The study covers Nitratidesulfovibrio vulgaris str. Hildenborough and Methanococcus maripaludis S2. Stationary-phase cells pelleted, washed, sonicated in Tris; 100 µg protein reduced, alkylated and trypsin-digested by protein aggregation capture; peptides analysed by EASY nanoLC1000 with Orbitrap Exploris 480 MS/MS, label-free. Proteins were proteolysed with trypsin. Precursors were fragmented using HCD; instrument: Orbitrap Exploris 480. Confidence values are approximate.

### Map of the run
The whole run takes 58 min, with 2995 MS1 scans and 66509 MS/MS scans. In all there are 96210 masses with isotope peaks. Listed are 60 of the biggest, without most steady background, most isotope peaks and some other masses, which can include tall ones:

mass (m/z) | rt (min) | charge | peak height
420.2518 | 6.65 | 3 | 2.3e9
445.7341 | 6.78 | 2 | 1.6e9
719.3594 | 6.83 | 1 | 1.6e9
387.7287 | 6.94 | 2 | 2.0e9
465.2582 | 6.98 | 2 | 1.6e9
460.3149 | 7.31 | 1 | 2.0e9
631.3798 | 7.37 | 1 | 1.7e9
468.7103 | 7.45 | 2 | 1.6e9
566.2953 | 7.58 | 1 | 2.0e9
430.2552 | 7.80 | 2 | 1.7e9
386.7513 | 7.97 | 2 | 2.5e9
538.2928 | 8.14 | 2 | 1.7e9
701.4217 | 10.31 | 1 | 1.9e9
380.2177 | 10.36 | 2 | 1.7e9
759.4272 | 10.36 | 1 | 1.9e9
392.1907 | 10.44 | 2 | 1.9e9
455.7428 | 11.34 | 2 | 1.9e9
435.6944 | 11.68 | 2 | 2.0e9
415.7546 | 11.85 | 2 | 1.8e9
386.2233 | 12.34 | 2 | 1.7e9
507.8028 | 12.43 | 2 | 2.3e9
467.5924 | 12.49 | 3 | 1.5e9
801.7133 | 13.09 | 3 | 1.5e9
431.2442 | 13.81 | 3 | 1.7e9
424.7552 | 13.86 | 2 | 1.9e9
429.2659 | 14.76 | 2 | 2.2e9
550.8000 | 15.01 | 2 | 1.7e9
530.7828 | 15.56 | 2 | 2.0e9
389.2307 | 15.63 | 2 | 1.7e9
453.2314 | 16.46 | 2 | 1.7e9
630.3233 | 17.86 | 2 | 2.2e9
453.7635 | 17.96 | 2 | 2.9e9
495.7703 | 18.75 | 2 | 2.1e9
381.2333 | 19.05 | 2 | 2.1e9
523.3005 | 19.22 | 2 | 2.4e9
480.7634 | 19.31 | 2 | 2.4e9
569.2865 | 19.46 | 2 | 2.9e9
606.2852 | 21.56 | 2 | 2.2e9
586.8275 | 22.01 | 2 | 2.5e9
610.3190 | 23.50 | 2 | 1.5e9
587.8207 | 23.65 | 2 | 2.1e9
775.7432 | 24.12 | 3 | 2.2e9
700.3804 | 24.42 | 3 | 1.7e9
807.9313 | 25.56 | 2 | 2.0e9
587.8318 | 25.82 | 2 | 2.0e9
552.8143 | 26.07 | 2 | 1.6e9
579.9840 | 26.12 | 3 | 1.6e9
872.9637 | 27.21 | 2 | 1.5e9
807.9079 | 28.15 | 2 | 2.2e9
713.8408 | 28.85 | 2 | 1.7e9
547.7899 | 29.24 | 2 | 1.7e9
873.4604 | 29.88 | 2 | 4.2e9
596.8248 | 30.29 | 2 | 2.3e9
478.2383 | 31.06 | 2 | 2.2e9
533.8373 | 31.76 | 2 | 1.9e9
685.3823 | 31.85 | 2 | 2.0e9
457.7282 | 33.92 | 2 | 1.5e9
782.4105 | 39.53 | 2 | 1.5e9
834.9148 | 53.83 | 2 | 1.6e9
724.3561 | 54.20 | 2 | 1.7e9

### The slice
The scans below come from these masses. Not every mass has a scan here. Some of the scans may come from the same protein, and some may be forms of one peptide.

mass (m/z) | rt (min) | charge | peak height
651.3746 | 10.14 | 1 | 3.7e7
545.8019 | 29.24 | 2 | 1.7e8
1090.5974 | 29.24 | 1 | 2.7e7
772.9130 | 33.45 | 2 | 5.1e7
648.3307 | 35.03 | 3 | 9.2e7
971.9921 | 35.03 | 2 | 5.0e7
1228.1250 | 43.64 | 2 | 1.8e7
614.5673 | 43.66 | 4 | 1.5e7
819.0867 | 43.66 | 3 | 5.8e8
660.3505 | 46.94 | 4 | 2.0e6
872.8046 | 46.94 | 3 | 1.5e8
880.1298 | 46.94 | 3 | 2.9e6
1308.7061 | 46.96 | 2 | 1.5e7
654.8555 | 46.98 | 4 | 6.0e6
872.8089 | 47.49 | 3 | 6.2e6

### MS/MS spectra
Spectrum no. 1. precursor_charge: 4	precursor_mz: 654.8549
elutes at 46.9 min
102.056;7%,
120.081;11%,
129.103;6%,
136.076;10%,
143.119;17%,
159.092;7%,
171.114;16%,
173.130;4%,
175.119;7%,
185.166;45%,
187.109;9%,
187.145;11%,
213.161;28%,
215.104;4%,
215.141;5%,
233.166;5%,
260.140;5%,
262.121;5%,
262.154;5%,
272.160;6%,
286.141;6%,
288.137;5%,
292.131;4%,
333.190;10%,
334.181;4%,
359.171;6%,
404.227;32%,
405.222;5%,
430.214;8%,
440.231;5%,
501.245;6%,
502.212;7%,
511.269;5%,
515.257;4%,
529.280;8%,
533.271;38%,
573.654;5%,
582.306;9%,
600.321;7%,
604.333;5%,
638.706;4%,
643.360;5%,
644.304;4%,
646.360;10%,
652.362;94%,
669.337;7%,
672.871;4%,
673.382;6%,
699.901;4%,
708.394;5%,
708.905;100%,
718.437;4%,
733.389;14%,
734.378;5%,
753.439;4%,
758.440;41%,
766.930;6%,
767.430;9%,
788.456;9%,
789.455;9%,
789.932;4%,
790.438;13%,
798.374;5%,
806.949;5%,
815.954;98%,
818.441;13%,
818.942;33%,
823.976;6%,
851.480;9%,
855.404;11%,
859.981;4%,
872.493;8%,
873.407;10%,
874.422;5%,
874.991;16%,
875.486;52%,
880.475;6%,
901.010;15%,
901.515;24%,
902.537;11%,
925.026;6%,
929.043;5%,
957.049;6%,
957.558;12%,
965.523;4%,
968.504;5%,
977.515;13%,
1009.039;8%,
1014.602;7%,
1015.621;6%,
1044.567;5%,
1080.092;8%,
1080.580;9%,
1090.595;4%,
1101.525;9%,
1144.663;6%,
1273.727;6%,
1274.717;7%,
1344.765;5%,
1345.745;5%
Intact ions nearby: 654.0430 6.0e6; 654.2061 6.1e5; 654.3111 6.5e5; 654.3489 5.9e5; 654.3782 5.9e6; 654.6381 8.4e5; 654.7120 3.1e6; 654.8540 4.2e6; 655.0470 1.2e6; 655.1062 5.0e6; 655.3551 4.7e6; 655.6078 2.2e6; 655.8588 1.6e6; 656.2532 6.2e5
Likeliest peptide: VATWAASEGIDVLGRLPFSLEAASR (99%)
Peak assignments: 708.91 is y13^2+, 815.95 is y15^2+, 652.36 is y12^2+, 185.17 is VL-CO internal, 758.44 is y14^2+, 533.27 is y5, 404.23 is y4, 213.16 is VL internal, 901.52 is y17^2+ iso1, 143.12 is a2, 171.11 is b2, 901.01 is y17^2+, 733.39 is y7, 977.52 is y9, 120.08 is immonium F, 855.40 is b9-H2O, 646.36 is y6, 333.19 is y3, 873.41 is b9, 187.11 is DV-CO internal, 1101.53 is b11, 582.31 is b6-H2O, 1080.09 is y21^2+, 529.28 is b5, 1009.04 is y19^2+, 872.49 is y16^2+, 600.32 is b6, 102.06 is immonium E, 175.12 is y1, 669.34 is b7-H2O, 159.09 is immonium W, 272.16 is b3, 286.14 is GID internal, 359.17 is ATW internal, 511.27 is b5-H2O, 643.36 is y12-H2O^2+, 806.95 is y15-H2O^2+, 440.23 is b4-H2O, 260.14 is TW-CO internal, 288.14 is TW internal, 968.50 is b10-H2O, 798.37 is b8-H2O, 1044.57 is y20^2+, 262.15 is y2, 965.52 is y18^2+, 515.26 is y5-H2O, 699.90 is y13-H2O^2+, 215.10 is DV internal, 1090.60 is y10, 859.98 is b17-H2O^2+

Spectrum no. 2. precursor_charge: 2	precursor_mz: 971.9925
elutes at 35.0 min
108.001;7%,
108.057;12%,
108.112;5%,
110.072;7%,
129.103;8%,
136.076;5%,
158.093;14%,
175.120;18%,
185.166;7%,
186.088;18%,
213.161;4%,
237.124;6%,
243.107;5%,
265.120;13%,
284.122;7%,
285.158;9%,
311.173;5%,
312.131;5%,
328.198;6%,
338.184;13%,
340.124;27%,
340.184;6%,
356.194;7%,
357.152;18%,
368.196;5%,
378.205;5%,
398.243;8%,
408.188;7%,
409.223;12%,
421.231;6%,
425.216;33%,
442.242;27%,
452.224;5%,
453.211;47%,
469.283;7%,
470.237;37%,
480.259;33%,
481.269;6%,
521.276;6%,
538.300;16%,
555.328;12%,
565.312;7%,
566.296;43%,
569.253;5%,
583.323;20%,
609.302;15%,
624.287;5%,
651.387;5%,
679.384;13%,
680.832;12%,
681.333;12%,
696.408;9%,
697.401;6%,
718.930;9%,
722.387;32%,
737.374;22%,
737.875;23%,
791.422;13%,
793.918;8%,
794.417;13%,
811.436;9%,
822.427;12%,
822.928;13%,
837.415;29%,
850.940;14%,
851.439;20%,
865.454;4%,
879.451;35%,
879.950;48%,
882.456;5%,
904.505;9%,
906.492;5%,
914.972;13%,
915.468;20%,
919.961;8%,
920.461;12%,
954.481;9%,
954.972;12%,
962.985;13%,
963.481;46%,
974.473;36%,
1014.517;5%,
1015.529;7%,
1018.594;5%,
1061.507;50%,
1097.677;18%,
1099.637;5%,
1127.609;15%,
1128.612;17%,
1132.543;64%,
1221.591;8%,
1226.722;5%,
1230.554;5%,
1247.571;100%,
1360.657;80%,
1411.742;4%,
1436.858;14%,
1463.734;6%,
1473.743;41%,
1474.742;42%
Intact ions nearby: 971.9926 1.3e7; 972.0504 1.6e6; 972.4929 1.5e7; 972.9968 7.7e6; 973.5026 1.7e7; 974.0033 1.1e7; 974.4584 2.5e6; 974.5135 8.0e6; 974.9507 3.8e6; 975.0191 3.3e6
Likeliest peptide: NAGGGLLLDASHDLEAAYR (99%)
Peak assignments: 1247.57 is y11, 1360.66 is y12, 1132.54 is y10, 1061.51 is y9, 879.95 is y17^2+ iso1, 453.21 is b6-NH3, 963.48 is p-NH3^2+, 566.30 is b7-NH3, 1474.74 is y13 iso1, 1473.74 is y13, 470.24 is b6, 974.47 is y8, 879.45 is y17^2+, 480.26 is y4, 722.39 is y6, 837.42 is y7, 442.24 is a6, 340.12 is b5-NH3, 737.88 is y13^2+ iso1, 737.37 is y13^2+, 583.32 is b7, 915.47 is y18^2+ iso1, 851.44 is y16^2+ iso1, 175.12 is y1, 357.15 is b5, 186.09 is b2, 609.30 is y5, 158.09 is a2, 850.94 is y16^2+, 822.93 is y15^2+ iso1, 794.42 is y14^2+ iso1, 679.38 is b8-NH3, 914.97 is y18^2+, 962.99 is p-H2O^2+, 338.18 is y2, 681.33 is y12^2+ iso1, 680.83 is y12^2+, 409.22 is y3, 555.33 is a7, 822.43 is y15^2+, 811.44 is b9, 285.16 is GGGL internal, 696.41 is b8, 793.92 is y14^2+, 1221.59 is b13, 565.31 is b7-H2O, 110.07 is immonium H, 243.11 is b3, 452.22 is b6-H2O, 1230.55 is y11-NH3, 624.29 is y11^2+, 136.08 is immonium Y, 865.45 is b10-NH3

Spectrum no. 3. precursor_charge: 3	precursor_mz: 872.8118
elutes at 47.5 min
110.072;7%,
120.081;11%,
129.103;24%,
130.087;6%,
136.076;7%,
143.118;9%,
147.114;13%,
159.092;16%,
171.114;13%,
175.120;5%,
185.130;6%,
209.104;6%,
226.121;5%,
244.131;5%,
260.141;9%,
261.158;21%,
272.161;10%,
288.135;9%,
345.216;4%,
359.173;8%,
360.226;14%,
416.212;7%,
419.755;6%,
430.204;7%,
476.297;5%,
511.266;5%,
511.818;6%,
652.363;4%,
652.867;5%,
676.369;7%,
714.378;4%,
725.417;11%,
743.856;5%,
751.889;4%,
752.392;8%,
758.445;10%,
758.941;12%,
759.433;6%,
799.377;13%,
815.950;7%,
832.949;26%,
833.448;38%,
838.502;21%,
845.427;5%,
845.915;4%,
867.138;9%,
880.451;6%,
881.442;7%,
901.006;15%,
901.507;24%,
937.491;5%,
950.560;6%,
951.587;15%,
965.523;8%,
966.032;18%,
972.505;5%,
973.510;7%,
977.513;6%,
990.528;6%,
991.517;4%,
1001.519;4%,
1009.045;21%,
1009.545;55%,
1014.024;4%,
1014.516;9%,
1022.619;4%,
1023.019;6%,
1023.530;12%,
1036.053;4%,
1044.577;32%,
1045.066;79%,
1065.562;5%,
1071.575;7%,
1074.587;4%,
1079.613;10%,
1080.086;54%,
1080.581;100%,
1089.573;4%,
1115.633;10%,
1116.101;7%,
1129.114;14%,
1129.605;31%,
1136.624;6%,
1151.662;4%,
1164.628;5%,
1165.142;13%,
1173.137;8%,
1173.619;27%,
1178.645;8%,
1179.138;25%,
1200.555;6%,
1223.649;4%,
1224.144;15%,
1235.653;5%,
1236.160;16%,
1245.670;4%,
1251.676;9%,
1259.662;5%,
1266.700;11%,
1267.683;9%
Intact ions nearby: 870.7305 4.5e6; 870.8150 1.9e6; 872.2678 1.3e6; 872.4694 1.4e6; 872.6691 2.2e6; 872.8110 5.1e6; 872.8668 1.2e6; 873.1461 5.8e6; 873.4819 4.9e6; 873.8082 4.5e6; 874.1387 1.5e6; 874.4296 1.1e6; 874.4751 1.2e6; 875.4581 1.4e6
Same neutral mass as scan 1, at another charge. Recurring here: that scan's y12^2+, y14^2+, y15^2+, y17^2+, y18^2+, y19^2+, y20^2+ and y21^2+.
Likeliest peptide: VATWAASEGIDVLGRLPFSLEAASR (90%)
Peak assignments: 1080.58 is y21^2+ iso1, 1080.09 is y21^2+, 1044.58 is y20^2+, 901.51 is y17^2+ iso1, 1009.05 is y19^2+, 966.03 is y18^2+ iso1, 159.09 is immonium W, 901.01 is y17^2+, 171.11 is b2, 758.94 is y14^2+ iso1, 120.08 is immonium F, 758.45 is y14^2+, 272.16 is b3, 867.14 is p-NH3^3+, 143.12 is a2, 359.17 is ATW internal, 965.52 is y18^2+, 1173.14 is y22^2+, 815.95 is y15^2+, 1071.58 is y21-NH3^2+, 880.45 is y8, 977.51 is y9, 175.12 is y1, 511.27 is b5-H2O, 1164.63 is y22-NH3^2+, 652.87 is y12^2+ iso1, 1036.05 is y20-NH3^2+, 652.36 is y12^2+, 1223.65 is y23^2+

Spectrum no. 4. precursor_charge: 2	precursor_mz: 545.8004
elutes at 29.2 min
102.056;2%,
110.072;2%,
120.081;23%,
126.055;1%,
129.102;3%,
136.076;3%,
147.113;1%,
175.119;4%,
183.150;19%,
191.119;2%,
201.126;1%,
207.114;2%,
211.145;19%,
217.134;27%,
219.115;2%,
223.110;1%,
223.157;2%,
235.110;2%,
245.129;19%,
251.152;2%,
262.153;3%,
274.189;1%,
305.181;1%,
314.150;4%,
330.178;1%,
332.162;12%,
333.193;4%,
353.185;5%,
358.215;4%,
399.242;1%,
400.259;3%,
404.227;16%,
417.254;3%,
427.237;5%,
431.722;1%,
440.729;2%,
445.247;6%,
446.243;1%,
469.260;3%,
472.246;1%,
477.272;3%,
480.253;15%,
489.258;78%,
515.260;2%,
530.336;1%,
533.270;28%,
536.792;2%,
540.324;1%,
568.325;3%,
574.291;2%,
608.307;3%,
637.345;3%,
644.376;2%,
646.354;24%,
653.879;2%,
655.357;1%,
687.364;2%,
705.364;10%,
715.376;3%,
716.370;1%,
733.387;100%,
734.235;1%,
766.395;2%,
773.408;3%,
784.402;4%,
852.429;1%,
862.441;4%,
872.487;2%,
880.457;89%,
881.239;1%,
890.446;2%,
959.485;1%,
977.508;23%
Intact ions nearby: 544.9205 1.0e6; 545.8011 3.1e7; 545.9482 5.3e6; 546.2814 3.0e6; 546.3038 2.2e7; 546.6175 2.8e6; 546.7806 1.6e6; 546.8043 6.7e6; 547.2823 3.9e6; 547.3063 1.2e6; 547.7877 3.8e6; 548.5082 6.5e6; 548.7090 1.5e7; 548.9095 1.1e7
Relative to scan 1, this peptide measures about 1525.80 Da lighter. The peaks in common include that scan's y1, y2, y3, y4, y5, y6, y7 and y9.
Likeliest peptide: LPFSLEAASR (99%)
Peak assignments: 733.39 is y7, 880.46 is y8, 489.26 is y9^2+, 533.27 is y5, 217.13 is PF-CO internal, 646.35 is y6, 977.51 is y9, 120.08 is immonium F, 183.15 is a2, 211.15 is b2, 245.13 is PF internal, 404.23 is y4, 480.25 is y9-H2O^2+, 332.16 is PFS internal, 445.25 is b4, 427.24 is b4-H2O, 333.19 is y3, 862.44 is y8-H2O, 175.12 is y1, 358.22 is b3, 314.15 is PFS-H2O internal, 715.38 is y7-H2O, 417.25 is a4, 262.15 is y2, 235.11 is FS internal, 207.11 is FS-CO internal, 574.29 is PFSLE internal, 102.06 is immonium E, 515.26 is y5-H2O, 536.79 is p-H2O^2+, 440.73 is y8^2+, 540.32 is b5-H2O, 431.72 is y8-H2O^2+, 201.13 is SL internal

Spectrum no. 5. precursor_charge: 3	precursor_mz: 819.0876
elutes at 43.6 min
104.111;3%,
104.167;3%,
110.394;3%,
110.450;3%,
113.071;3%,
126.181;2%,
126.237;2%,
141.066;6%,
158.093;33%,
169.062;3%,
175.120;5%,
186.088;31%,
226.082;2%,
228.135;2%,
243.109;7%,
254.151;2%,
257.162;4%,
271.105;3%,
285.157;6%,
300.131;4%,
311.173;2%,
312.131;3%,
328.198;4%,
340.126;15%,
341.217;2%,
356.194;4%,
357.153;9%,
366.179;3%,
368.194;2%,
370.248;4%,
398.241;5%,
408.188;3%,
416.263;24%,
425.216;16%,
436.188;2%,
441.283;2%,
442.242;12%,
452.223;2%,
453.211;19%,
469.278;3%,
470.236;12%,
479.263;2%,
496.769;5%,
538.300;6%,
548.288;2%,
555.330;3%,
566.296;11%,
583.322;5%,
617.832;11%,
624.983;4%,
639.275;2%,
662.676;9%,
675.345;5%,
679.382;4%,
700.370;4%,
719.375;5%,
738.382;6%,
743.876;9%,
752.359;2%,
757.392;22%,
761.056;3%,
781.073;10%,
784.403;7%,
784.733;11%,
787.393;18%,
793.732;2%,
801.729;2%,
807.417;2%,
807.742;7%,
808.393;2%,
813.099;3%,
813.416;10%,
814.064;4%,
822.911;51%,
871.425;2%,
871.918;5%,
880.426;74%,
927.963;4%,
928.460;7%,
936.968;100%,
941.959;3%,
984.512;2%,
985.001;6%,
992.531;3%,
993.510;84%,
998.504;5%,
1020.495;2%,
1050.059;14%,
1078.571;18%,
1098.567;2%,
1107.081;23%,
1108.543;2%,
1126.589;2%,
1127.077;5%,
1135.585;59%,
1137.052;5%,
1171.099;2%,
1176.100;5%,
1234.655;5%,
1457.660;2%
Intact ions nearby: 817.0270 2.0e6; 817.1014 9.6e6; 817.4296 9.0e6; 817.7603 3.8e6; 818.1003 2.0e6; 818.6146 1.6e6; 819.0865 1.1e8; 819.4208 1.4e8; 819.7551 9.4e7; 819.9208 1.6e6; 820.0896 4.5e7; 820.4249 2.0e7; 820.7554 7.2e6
Relative to scan 2, this peptide measures about 512.27 Da heavier. The peaks in common include scan 2's b2, b3, b5, b6, b7 and y1. Shifted by that mass, divided by the ion's charge: that scan's y4 to 992.53 (y9 here), y6 to 1234.66 (y11 here), y11^2+ to 880.43 (y16^2+ here), y12^2+ to 936.97 (y17^2+ here), y13^2+ to 993.51 (y18^2+ here).
Likeliest peptide: NAGGGLLLDASHDLEAAYRDLGAR (99%)
Peak assignments: 936.97 is y17^2+, 993.51 is y18^2+, 880.43 is y16^2+, 1135.59 is y22^2+, 822.91 is y15^2+, 158.09 is a2, 186.09 is b2, 416.26 is y4, 1107.08 is y21^2+, 757.39 is y22^3+, 453.21 is b6-NH3, 787.39 is y14^2+, 1078.57 is y20^2+, 340.13 is b5-NH3, 1050.06 is y19^2+, 442.24 is a6, 470.24 is b6, 566.30 is b7-NH3, 617.83 is y11^2+, 813.42 is p-NH3^3+, 781.07 is y23^3+, 743.88 is y13^2+, 357.15 is b5, 928.46 is y17-NH3^2+, 243.11 is b3, 285.16 is GGGL internal, 738.38 is y21^3+, 985.00 is y18-NH3^2+, 675.35 is y12^2+, 583.32 is b7, 496.77 is y9^2+, 871.92 is y16-NH3^2+, 1234.66 is y11, 1127.08 is y22-NH3^2+, 175.12 is y1, 927.96 is y17-H2O^2+, 679.38 is b8-NH3, 300.13 is b4, 555.33 is a7, 992.53 is y9, 366.18 is HDL internal, 169.06 is b2-NH3, 228.14 is GGL internal, 1171.10 is y23^2+, 452.22 is b6-H2O, 984.51 is y18-H2O^2+, 871.43 is y16-H2O^2+, 226.08 is b3-NH3, 1020.50 is b20^2+, 548.29 is YRDL internal, 341.22 is GGLL internal, 1098.57 is y21-NH3^2+

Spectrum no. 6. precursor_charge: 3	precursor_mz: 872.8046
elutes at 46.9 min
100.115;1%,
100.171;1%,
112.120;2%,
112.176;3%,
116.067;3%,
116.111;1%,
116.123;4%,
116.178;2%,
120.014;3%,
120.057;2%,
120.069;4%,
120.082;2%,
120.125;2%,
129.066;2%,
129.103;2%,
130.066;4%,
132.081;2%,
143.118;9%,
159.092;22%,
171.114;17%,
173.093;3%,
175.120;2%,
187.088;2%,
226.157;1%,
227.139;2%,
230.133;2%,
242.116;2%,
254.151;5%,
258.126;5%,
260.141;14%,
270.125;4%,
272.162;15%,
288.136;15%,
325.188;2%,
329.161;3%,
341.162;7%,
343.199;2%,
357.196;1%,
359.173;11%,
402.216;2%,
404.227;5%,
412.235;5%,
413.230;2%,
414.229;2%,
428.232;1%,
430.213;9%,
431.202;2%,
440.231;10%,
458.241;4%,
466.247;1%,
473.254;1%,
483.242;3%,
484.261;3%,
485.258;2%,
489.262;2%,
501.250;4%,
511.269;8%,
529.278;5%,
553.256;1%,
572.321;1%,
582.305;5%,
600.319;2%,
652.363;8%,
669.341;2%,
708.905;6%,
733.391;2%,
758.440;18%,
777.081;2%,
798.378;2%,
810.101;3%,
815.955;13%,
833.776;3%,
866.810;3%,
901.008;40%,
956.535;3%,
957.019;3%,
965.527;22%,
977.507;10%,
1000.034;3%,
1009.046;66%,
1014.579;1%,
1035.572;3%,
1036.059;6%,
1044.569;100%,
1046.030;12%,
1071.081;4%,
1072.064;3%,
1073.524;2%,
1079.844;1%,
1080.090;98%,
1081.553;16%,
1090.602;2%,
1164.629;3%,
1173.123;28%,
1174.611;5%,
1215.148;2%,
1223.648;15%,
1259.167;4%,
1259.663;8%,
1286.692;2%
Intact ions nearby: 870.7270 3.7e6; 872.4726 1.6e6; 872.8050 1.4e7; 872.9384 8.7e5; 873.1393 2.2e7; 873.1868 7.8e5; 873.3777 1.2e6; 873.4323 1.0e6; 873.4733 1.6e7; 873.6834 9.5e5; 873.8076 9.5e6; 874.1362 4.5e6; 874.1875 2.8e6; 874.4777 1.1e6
Same neutral mass as scan 1, in a different charge state and at about the same time. The peaks in common include scan 1's y13^2+, y14^2+, y15^2+, y17^2+, y18^2+, y19^2+, y20^2+ and y21^2+.
Likeliest peptide: VATWAASEGIDVLGRLPFSLEAASR (99%)
Peak assignments: 1044.57 is y20^2+, 1080.09 is y21^2+, 1009.05 is y19^2+, 901.01 is y17^2+, 1173.12 is y22^2+, 965.53 is y18^2+, 159.09 is immonium W, 758.44 is y14^2+, 171.11 is b2, 288.14 is TW internal, 1223.65 is y23^2+, 272.16 is b3, 260.14 is TW-CO internal, 815.96 is y15^2+, 359.17 is ATW internal, 440.23 is b4-H2O, 977.51 is y9, 430.21 is ATWA internal, 143.12 is a2, 511.27 is b5-H2O, 652.36 is y12^2+, 1259.66 is y24^2+ iso1, 341.16 is ATW-H2O internal, 708.91 is y13^2+, 1036.06 is y20-NH3^2+, 529.28 is b5, 404.23 is y4, 254.15 is b3-H2O, 258.13 is WA internal, 582.31 is b6-H2O, 1071.08 is y21-H2O^2+, 1259.17 is y24^2+, 458.24 is b4, 270.13 is TW-H2O internal, 866.81 is p-H2O^3+, 956.54 is y18-H2O^2+, 329.16 is WAA internal, 1000.03 is y19-H2O^2+, 173.09 is AT internal, 957.02 is y18-NH3^2+, 175.12 is y1, 600.32 is b6, 1090.60 is y10, 733.39 is y7, 798.38 is b8-H2O, 669.34 is b7-H2O, 489.26 is y9^2+, 120.08 is immonium F, 1215.15 is y23-NH3^2+, 1286.69 is y12-NH3, 572.32 is a6

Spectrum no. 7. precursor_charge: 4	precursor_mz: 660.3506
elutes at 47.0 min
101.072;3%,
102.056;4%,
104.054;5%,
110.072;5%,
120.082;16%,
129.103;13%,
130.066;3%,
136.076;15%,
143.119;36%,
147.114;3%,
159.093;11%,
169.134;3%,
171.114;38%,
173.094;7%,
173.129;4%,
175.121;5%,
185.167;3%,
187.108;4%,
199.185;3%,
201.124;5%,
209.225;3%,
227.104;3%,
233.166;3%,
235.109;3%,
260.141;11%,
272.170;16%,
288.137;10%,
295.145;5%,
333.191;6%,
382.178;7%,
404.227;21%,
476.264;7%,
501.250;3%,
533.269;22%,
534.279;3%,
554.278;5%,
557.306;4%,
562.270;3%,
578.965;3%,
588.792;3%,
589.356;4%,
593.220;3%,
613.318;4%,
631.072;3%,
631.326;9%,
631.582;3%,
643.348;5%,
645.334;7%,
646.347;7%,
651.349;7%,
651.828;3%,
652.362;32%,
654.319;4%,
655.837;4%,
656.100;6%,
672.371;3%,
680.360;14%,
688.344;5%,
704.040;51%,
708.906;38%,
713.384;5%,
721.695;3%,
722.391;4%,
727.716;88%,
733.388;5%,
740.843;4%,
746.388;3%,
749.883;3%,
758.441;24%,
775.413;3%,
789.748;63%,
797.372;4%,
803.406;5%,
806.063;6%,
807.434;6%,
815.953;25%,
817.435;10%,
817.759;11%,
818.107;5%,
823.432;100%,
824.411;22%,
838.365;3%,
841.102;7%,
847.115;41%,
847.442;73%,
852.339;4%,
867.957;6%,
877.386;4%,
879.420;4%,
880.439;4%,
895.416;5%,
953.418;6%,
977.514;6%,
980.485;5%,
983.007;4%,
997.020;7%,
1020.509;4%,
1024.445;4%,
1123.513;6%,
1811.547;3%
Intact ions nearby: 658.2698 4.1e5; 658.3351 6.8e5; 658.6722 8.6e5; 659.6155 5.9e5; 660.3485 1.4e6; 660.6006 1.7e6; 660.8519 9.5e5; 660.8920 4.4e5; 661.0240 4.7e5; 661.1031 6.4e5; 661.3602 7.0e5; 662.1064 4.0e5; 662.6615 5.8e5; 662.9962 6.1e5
Relative to scan 3, the neutral mass is about 21.96 Da heavier. The peaks in common include that scan's b2, y1, y9, y12^2+, y14^2+ and y15^2+.
Likeliest peptide: VATWAASEGIDVLGRLPFSLEAASR + a sodium ion in place of a proton (+21.982 Da) (site open) (90%)
Peak assignments: 823.43 is y23^3+, 727.72 is y21^3+, 847.44 is y24^3+ iso1, 789.75 is y22^3+, 704.04 is y20^3+, 847.12 is y24^3+, 708.91 is y13^2+, 171.11 is b2, 143.12 is a2, 652.36 is y12^2+, 815.95 is y15^2+, 758.44 is y14^2+, 533.27 is y5, 404.23 is y4, 120.08 is immonium F, 680.36 is y19^3+, 260.14 is TW-CO internal, 159.09 is immonium W, 288.14 is TW internal, 646.35 is y6, 997.02 is b19^2+, 651.35 is y18^3+, 173.09 is AT internal, 1123.51 is b11, 807.43 is y15-NH3^2+, 333.19 is y3, 656.10 is p-NH3^4+, 977.51 is y9, 175.12 is y1, 643.35 is y12-H2O^2+, 733.39 is y7, 201.12 is SL internal, 173.13 is SL-CO internal, 102.06 is immonium E, 877.39 is b9-H2O, 655.84 is p-H2O^4+, 838.37 is b8, 235.11 is FS internal

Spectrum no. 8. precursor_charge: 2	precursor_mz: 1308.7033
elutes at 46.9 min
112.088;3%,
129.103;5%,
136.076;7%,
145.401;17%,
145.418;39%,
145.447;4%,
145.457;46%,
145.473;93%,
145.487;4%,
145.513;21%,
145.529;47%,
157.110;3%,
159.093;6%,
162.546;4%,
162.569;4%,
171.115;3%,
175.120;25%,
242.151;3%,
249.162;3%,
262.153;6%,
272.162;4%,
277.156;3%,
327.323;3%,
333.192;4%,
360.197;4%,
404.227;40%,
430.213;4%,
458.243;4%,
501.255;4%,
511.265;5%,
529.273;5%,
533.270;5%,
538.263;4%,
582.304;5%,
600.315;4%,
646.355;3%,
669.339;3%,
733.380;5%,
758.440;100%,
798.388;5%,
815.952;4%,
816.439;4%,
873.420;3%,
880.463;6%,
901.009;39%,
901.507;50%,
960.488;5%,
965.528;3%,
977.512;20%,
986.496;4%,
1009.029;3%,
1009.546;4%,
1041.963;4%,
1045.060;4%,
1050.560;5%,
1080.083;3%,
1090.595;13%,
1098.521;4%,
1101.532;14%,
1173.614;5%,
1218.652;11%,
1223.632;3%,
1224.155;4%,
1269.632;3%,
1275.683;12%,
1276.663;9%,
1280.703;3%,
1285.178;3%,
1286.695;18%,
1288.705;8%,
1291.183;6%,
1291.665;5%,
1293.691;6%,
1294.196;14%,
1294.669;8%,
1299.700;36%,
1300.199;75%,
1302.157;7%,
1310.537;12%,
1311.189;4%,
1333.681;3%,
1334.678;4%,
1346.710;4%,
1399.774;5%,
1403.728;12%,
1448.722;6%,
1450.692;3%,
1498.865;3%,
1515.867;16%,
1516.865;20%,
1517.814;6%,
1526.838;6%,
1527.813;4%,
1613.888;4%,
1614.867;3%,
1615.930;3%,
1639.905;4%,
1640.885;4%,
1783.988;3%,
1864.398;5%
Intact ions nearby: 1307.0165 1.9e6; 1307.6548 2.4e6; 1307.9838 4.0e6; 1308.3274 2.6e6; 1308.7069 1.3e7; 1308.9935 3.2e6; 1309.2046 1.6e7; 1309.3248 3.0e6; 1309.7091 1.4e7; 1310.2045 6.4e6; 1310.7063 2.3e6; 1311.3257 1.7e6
The same neutral mass as scan 6, at another charge and at about the same time. Shared peaks include scan 6's y10, y14^2+, y15^2+, y17^2+, y18^2+, y19^2+, y21^2+ and y23^2+.
Likeliest peptide: VATWAASEGIDVLGRLPFSLEAASR (99%)
Peak assignments: 758.44 is y14^2+, 1300.20 is p-NH3^2+, 901.51 is y17^2+ iso1, 404.23 is y4, 901.01 is y17^2+, 1299.70 is p-H2O^2+, 175.12 is y1, 977.51 is y9, 1516.87 is y14 iso1, 1286.70 is y12-NH3, 1515.87 is y14, 1101.53 is b11, 1090.60 is y10, 159.09 is immonium W, 880.46 is y8, 262.15 is y2, 529.27 is b5, 733.38 is y7, 582.30 is b6-H2O, 1399.77 is y13-NH3, 798.39 is b8-H2O, 533.27 is y5, 960.49 is y9-NH3, 511.27 is b5-H2O, 815.95 is y15^2+, 600.32 is b6, 430.21 is ATWA internal, 986.50 is b10, 333.19 is y3, 1639.91 is b16, 272.16 is b3, 1613.89 is y15-NH3, 458.24 is b4, 1498.87 is y14-NH3, 873.42 is b9, 1009.03 is y19^2+, 646.36 is y6, 1080.08 is y21^2+, 1223.63 is y23^2+, 1783.99 is y17-NH3, 112.09 is immonium R-NH3, 965.53 is y18^2+, 171.12 is b2, 157.11 is y1-H2O, 669.34 is b7-H2O

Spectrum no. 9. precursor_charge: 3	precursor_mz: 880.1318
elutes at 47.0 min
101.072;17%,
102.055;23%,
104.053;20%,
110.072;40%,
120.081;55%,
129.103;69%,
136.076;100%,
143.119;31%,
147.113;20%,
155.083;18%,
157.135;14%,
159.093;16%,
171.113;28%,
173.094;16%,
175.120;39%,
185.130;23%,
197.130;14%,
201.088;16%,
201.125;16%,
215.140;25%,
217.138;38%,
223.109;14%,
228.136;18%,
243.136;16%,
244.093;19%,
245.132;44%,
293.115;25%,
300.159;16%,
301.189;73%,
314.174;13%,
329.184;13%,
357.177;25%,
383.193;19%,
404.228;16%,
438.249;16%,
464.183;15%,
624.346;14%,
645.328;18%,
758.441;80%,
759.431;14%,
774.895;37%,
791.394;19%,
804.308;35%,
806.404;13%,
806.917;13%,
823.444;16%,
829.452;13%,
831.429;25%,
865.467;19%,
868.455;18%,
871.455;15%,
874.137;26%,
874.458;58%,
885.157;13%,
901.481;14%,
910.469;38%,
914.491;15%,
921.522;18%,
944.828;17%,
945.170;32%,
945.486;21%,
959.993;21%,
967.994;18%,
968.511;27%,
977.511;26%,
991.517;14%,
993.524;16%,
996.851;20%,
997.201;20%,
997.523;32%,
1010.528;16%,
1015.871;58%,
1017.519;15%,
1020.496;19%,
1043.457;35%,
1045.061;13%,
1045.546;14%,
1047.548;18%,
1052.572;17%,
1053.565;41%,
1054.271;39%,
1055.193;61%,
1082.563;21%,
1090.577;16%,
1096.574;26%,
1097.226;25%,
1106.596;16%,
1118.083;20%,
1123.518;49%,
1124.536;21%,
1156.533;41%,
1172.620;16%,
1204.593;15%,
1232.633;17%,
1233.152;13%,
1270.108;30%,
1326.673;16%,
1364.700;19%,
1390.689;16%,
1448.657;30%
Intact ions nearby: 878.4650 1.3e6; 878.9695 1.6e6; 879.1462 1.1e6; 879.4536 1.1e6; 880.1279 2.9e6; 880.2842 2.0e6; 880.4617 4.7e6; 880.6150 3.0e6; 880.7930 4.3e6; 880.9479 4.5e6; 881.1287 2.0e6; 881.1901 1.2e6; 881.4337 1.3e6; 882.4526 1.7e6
Same neutral mass and time as scan 7, whose b2, b11, y4, y9, y14^2+ and y23^3+ are here too. So this is probably the same peptide, although on its own this scan gives no match.
Likeliest peptide: unassigned

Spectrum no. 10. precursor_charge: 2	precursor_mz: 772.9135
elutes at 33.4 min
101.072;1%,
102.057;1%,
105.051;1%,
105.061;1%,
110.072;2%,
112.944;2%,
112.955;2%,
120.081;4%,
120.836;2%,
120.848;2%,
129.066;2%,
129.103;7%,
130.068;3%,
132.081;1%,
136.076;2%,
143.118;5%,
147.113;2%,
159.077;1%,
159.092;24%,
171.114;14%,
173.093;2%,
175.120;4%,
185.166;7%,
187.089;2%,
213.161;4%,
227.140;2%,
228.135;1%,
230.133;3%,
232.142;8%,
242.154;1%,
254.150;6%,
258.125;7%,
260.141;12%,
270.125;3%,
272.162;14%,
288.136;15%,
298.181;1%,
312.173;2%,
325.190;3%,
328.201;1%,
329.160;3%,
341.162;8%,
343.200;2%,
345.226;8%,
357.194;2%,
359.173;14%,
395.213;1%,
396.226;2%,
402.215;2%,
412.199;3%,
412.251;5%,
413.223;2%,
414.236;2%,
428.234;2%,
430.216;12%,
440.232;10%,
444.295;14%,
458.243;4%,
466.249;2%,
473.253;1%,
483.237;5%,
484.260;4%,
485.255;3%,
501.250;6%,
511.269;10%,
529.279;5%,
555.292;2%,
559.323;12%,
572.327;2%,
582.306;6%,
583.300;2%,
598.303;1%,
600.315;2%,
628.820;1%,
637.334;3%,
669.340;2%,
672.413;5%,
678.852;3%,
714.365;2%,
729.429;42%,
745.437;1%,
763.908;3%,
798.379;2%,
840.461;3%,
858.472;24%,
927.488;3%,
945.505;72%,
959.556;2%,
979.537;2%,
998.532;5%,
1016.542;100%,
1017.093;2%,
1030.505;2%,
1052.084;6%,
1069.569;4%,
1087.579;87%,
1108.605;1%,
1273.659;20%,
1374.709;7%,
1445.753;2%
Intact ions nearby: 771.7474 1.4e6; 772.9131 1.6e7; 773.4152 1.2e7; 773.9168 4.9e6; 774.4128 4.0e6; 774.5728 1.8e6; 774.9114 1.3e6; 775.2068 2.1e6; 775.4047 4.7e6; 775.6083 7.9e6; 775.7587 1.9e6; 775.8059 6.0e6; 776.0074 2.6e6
Compared with scan 1, the neutral mass is about 1071.58 Da lighter. The peaks in common include scan 1's b2, b3, b5, b6 and y1. Moved by the same mass, divided by the ion's charge: that scan's y19^2+ to 473.25 (y9^2+ here).
Likeliest peptide: VATWAASEGIDVLGR (99%)
Peak assignments: 1016.54 is y10, 1087.58 is y11, 945.51 is y9, 729.43 is y7, 858.47 is y8, 159.09 is immonium W, 1273.66 is y12, 288.14 is TW internal, 444.30 is y4, 272.16 is b3, 171.11 is b2, 359.17 is ATW internal, 260.14 is TW-CO internal, 559.32 is y5, 511.27 is b5-H2O, 440.23 is b4-H2O, 345.23 is y3, 341.16 is ATW-H2O internal, 232.14 is y2, 185.17 is VL-CO internal, 1374.71 is y13, 258.13 is WA internal, 582.31 is b6-H2O, 254.15 is b3-H2O, 143.12 is a2, 672.41 is y6, 529.28 is b5, 998.53 is y10-H2O, 175.12 is y1, 1069.57 is y11-H2O, 213.16 is VL internal, 458.24 is b4, 329.16 is WAA internal, 927.49 is y9-H2O, 637.33 is y12^2+, 270.13 is TW-H2O internal, 763.91 is p-H2O^2+, 678.85 is y13-H2O^2+, 840.46 is y8-H2O, 714.37 is y14-H2O^2+, 600.32 is b6, 173.09 is AT internal, 798.38 is b8-H2O, 669.34 is b7-H2O, 1445.75 is y14, 628.82 is y12-NH3^2+, 473.25 is y9^2+, 328.20 is y3-NH3, 159.08 is AS internal, 102.06 is immonium E

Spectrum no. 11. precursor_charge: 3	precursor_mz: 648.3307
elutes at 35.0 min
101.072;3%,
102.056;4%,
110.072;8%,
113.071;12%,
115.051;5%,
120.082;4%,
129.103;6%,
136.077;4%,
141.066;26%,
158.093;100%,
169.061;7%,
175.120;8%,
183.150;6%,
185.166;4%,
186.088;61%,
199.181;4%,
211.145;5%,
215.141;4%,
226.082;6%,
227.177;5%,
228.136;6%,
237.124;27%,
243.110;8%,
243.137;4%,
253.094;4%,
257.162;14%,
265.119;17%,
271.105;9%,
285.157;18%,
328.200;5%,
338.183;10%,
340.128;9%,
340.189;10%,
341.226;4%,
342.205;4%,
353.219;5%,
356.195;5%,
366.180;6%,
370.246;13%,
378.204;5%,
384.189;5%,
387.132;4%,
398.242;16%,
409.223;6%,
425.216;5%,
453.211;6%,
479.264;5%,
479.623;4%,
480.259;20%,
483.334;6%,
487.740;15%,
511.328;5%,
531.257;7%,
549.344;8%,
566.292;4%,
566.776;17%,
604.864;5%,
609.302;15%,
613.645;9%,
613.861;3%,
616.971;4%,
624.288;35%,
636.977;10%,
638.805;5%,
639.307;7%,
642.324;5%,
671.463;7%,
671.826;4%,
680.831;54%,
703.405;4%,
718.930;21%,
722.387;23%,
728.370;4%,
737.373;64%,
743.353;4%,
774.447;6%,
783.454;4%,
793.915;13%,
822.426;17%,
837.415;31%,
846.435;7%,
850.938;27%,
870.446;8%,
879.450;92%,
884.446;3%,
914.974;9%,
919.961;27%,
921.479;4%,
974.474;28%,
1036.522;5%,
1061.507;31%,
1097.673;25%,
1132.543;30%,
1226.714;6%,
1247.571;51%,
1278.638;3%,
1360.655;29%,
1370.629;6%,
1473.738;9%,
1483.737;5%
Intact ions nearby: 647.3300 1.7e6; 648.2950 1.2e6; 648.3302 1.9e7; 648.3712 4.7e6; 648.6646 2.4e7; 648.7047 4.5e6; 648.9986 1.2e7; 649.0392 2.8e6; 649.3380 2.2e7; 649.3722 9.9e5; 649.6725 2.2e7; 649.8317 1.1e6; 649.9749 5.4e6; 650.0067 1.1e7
The same neutral mass as scan 2, in a different charge state and at about the same time. Recurring here: scan 2's y12^2+, y13, y13^2+, y14^2+, y15^2+, y16^2+, y17^2+ and y18^2+.
Likeliest peptide: NAGGGLLLDASHDLEAAYR (99%)
Peak assignments: 158.09 is a2, 879.45 is y17^2+, 737.37 is y13^2+, 186.09 is b2, 680.83 is y12^2+, 1247.57 is y11, 624.29 is y11^2+, 837.42 is y7, 1061.51 is y9, 1132.54 is y10, 1360.66 is y12, 974.47 is y8, 850.94 is y16^2+, 722.39 is y6, 480.26 is y4, 285.16 is GGGL internal, 822.43 is y15^2+, 566.78 is y10^2+, 487.74 is y8^2+, 609.30 is y5, 793.92 is y14^2+, 338.18 is y2, 914.97 is y18^2+, 340.13 is b5-NH3, 1473.74 is y13, 175.12 is y1, 243.11 is b3, 870.45 is y17-H2O^2+, 110.07 is immonium H, 169.06 is b2-NH3, 531.26 is y9^2+, 453.21 is b6-NH3, 366.18 is HDL internal, 409.22 is y3, 226.08 is b3-NH3, 228.14 is GGL internal, 642.32 is p-H2O^3+, 227.18 is LL internal, 115.05 is GG internal, 199.18 is LL-CO internal, 253.09 is HD internal, 566.29 is b7-NH3, 671.83 is y12-H2O^2+, 136.08 is immonium Y, 342.21 is LLD internal, 728.37 is y13-H2O^2+, 102.06 is immonium E, 215.14 is LE-CO internal, 243.14 is LE internal
Likely co-fragmented peptide: TYIEPIEPETVAAIIRK, 3+, precursor 648.37. Ions: 265.12 is b2, 378.20 is b3, 671.46 is y6, 1097.67 is y10, 1226.71 is y11

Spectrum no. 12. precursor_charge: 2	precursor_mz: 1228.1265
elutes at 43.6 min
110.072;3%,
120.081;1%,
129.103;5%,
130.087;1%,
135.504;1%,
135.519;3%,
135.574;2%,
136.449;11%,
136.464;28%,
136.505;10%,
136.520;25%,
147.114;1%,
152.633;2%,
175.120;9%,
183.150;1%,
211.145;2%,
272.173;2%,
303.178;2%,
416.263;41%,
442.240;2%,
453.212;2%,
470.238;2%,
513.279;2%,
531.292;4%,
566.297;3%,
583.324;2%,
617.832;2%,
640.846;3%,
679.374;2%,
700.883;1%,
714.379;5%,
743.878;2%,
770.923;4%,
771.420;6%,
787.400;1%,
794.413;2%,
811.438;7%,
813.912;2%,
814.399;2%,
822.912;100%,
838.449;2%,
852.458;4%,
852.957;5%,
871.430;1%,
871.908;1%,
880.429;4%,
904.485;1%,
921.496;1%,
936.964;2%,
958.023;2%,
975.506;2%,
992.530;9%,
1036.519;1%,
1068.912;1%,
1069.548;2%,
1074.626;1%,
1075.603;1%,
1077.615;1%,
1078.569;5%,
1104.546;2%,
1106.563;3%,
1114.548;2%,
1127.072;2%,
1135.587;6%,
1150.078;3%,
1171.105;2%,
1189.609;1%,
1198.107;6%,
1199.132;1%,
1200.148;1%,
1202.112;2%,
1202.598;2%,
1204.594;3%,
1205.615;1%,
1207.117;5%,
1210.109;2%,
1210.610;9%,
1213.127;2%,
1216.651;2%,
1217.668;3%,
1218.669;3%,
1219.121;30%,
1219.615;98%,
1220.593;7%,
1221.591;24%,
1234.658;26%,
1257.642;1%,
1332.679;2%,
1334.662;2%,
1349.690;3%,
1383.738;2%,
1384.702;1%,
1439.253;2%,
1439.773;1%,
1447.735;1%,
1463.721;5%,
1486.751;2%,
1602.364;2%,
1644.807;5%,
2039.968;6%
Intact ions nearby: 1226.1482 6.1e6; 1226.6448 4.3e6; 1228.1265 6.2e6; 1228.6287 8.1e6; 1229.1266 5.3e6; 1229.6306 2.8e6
Same neutral mass as scan 5, in a different charge state and at about the same time. Recurring here: that scan's y13^2+, y14^2+, y15^2+, y16^2+, y17^2+, y20^2+, y22^2+ and y23^2+.
Likeliest peptide: NAGGGLLLDASHDLEAAYRDLGAR (99%)
Peak assignments: 822.91 is y15^2+, 1219.62 is p-NH3^2+, 416.26 is y4, 1219.12 is p-H2O^2+, 1234.66 is y11, 1221.59 is b13, 175.12 is y1, 992.53 is y9, 811.44 is b9, 1135.59 is y22^2+, 2039.97 is b20, 1463.72 is b15, 1644.81 is y15, 1078.57 is y20^2+, 880.43 is y16^2+, 531.29 is y5, 566.30 is b7-NH3, 1349.69 is y12, 1106.56 is b12, 110.07 is immonium H, 1216.65 is y11-H2O, 513.28 is y5-H2O, 453.21 is b6-NH3, 814.40 is y15-NH3^2+, 1127.07 is y22-NH3^2+, 936.96 is y17^2+, 975.51 is y9-NH3, 743.88 is y13^2+, 813.91 is y15-H2O^2+, 470.24 is b6, 1171.11 is y23^2+, 583.32 is b7, 303.18 is y3, 679.37 is b8-NH3, 794.41 is b9-NH3, 1486.75 is y13, 442.24 is a6, 1104.55 is y10-NH3, 1069.55 is y20-H2O^2+, 787.40 is y14^2+, 921.50 is y8, 871.91 is y16-NH3^2+, 871.43 is y16-H2O^2+

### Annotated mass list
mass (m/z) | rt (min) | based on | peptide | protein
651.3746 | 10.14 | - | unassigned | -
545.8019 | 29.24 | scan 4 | LPFSLEAASR | Iron-sulfur cluster-binding/ATPase domain protein (Q72A93)
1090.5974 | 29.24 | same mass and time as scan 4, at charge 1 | LPFSLEAASR | Iron-sulfur cluster-binding/ATPase domain protein (Q72A93)
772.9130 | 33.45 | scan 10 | VATWAASEGIDVLGR | Iron-sulfur cluster-binding/ATPase domain protein (Q72A93)
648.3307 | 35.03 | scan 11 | NAGGGLLLDASHDLEAAYR | Iron-sulfur cluster-binding/ATPase domain protein (Q72A93)
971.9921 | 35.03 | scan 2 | NAGGGLLLDASHDLEAAYR | Iron-sulfur cluster-binding/ATPase domain protein (Q72A93)
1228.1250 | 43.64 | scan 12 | NAGGGLLLDASHDLEAAYRDLGAR | Iron-sulfur cluster-binding/ATPase domain protein (Q72A93)
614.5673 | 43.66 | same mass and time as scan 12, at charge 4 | NAGGGLLLDASHDLEAAYRDLGAR | Iron-sulfur cluster-binding/ATPase domain protein (Q72A93)
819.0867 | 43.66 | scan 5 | NAGGGLLLDASHDLEAAYRDLGAR | Iron-sulfur cluster-binding/ATPase domain protein (Q72A93)
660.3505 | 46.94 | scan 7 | VATWAASEGIDVLGRLPFSLEAASR with a sodium ion in place of a proton (+21.982 Da) (unlocalised) | Iron-sulfur cluster-binding/ATPase domain protein (Q72A93)
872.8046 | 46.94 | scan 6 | VATWAASEGIDVLGRLPFSLEAASR | Iron-sulfur cluster-binding/ATPase domain protein (Q72A93)
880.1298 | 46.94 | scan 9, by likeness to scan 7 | VATWAASEGIDVLGRLPFSLEAASR + a sodium ion in place of a proton (+21.982 Da) (site open) | Iron-sulfur cluster-binding/ATPase domain protein (Q72A93)
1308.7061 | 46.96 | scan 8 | VATWAASEGIDVLGRLPFSLEAASR | Iron-sulfur cluster-binding/ATPase domain protein (Q72A93)
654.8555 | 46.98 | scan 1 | VATWAASEGIDVLGRLPFSLEAASR | Iron-sulfur cluster-binding/ATPase domain protein (Q72A93)
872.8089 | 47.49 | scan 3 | VATWAASEGIDVLGRLPFSLEAASR | Iron-sulfur cluster-binding/ATPase domain protein (Q72A93)

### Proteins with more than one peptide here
- Scans 1, 2, 3, 4, 5, 6, 7, 8, 10, 11 and 12: 5 peptides of Iron-sulfur cluster-binding/ATPase domain protein (DVU_2104, Q72A93, Nitratidesulfovibrio vulgaris). These scans cover residues 245-293 of its 301 residues.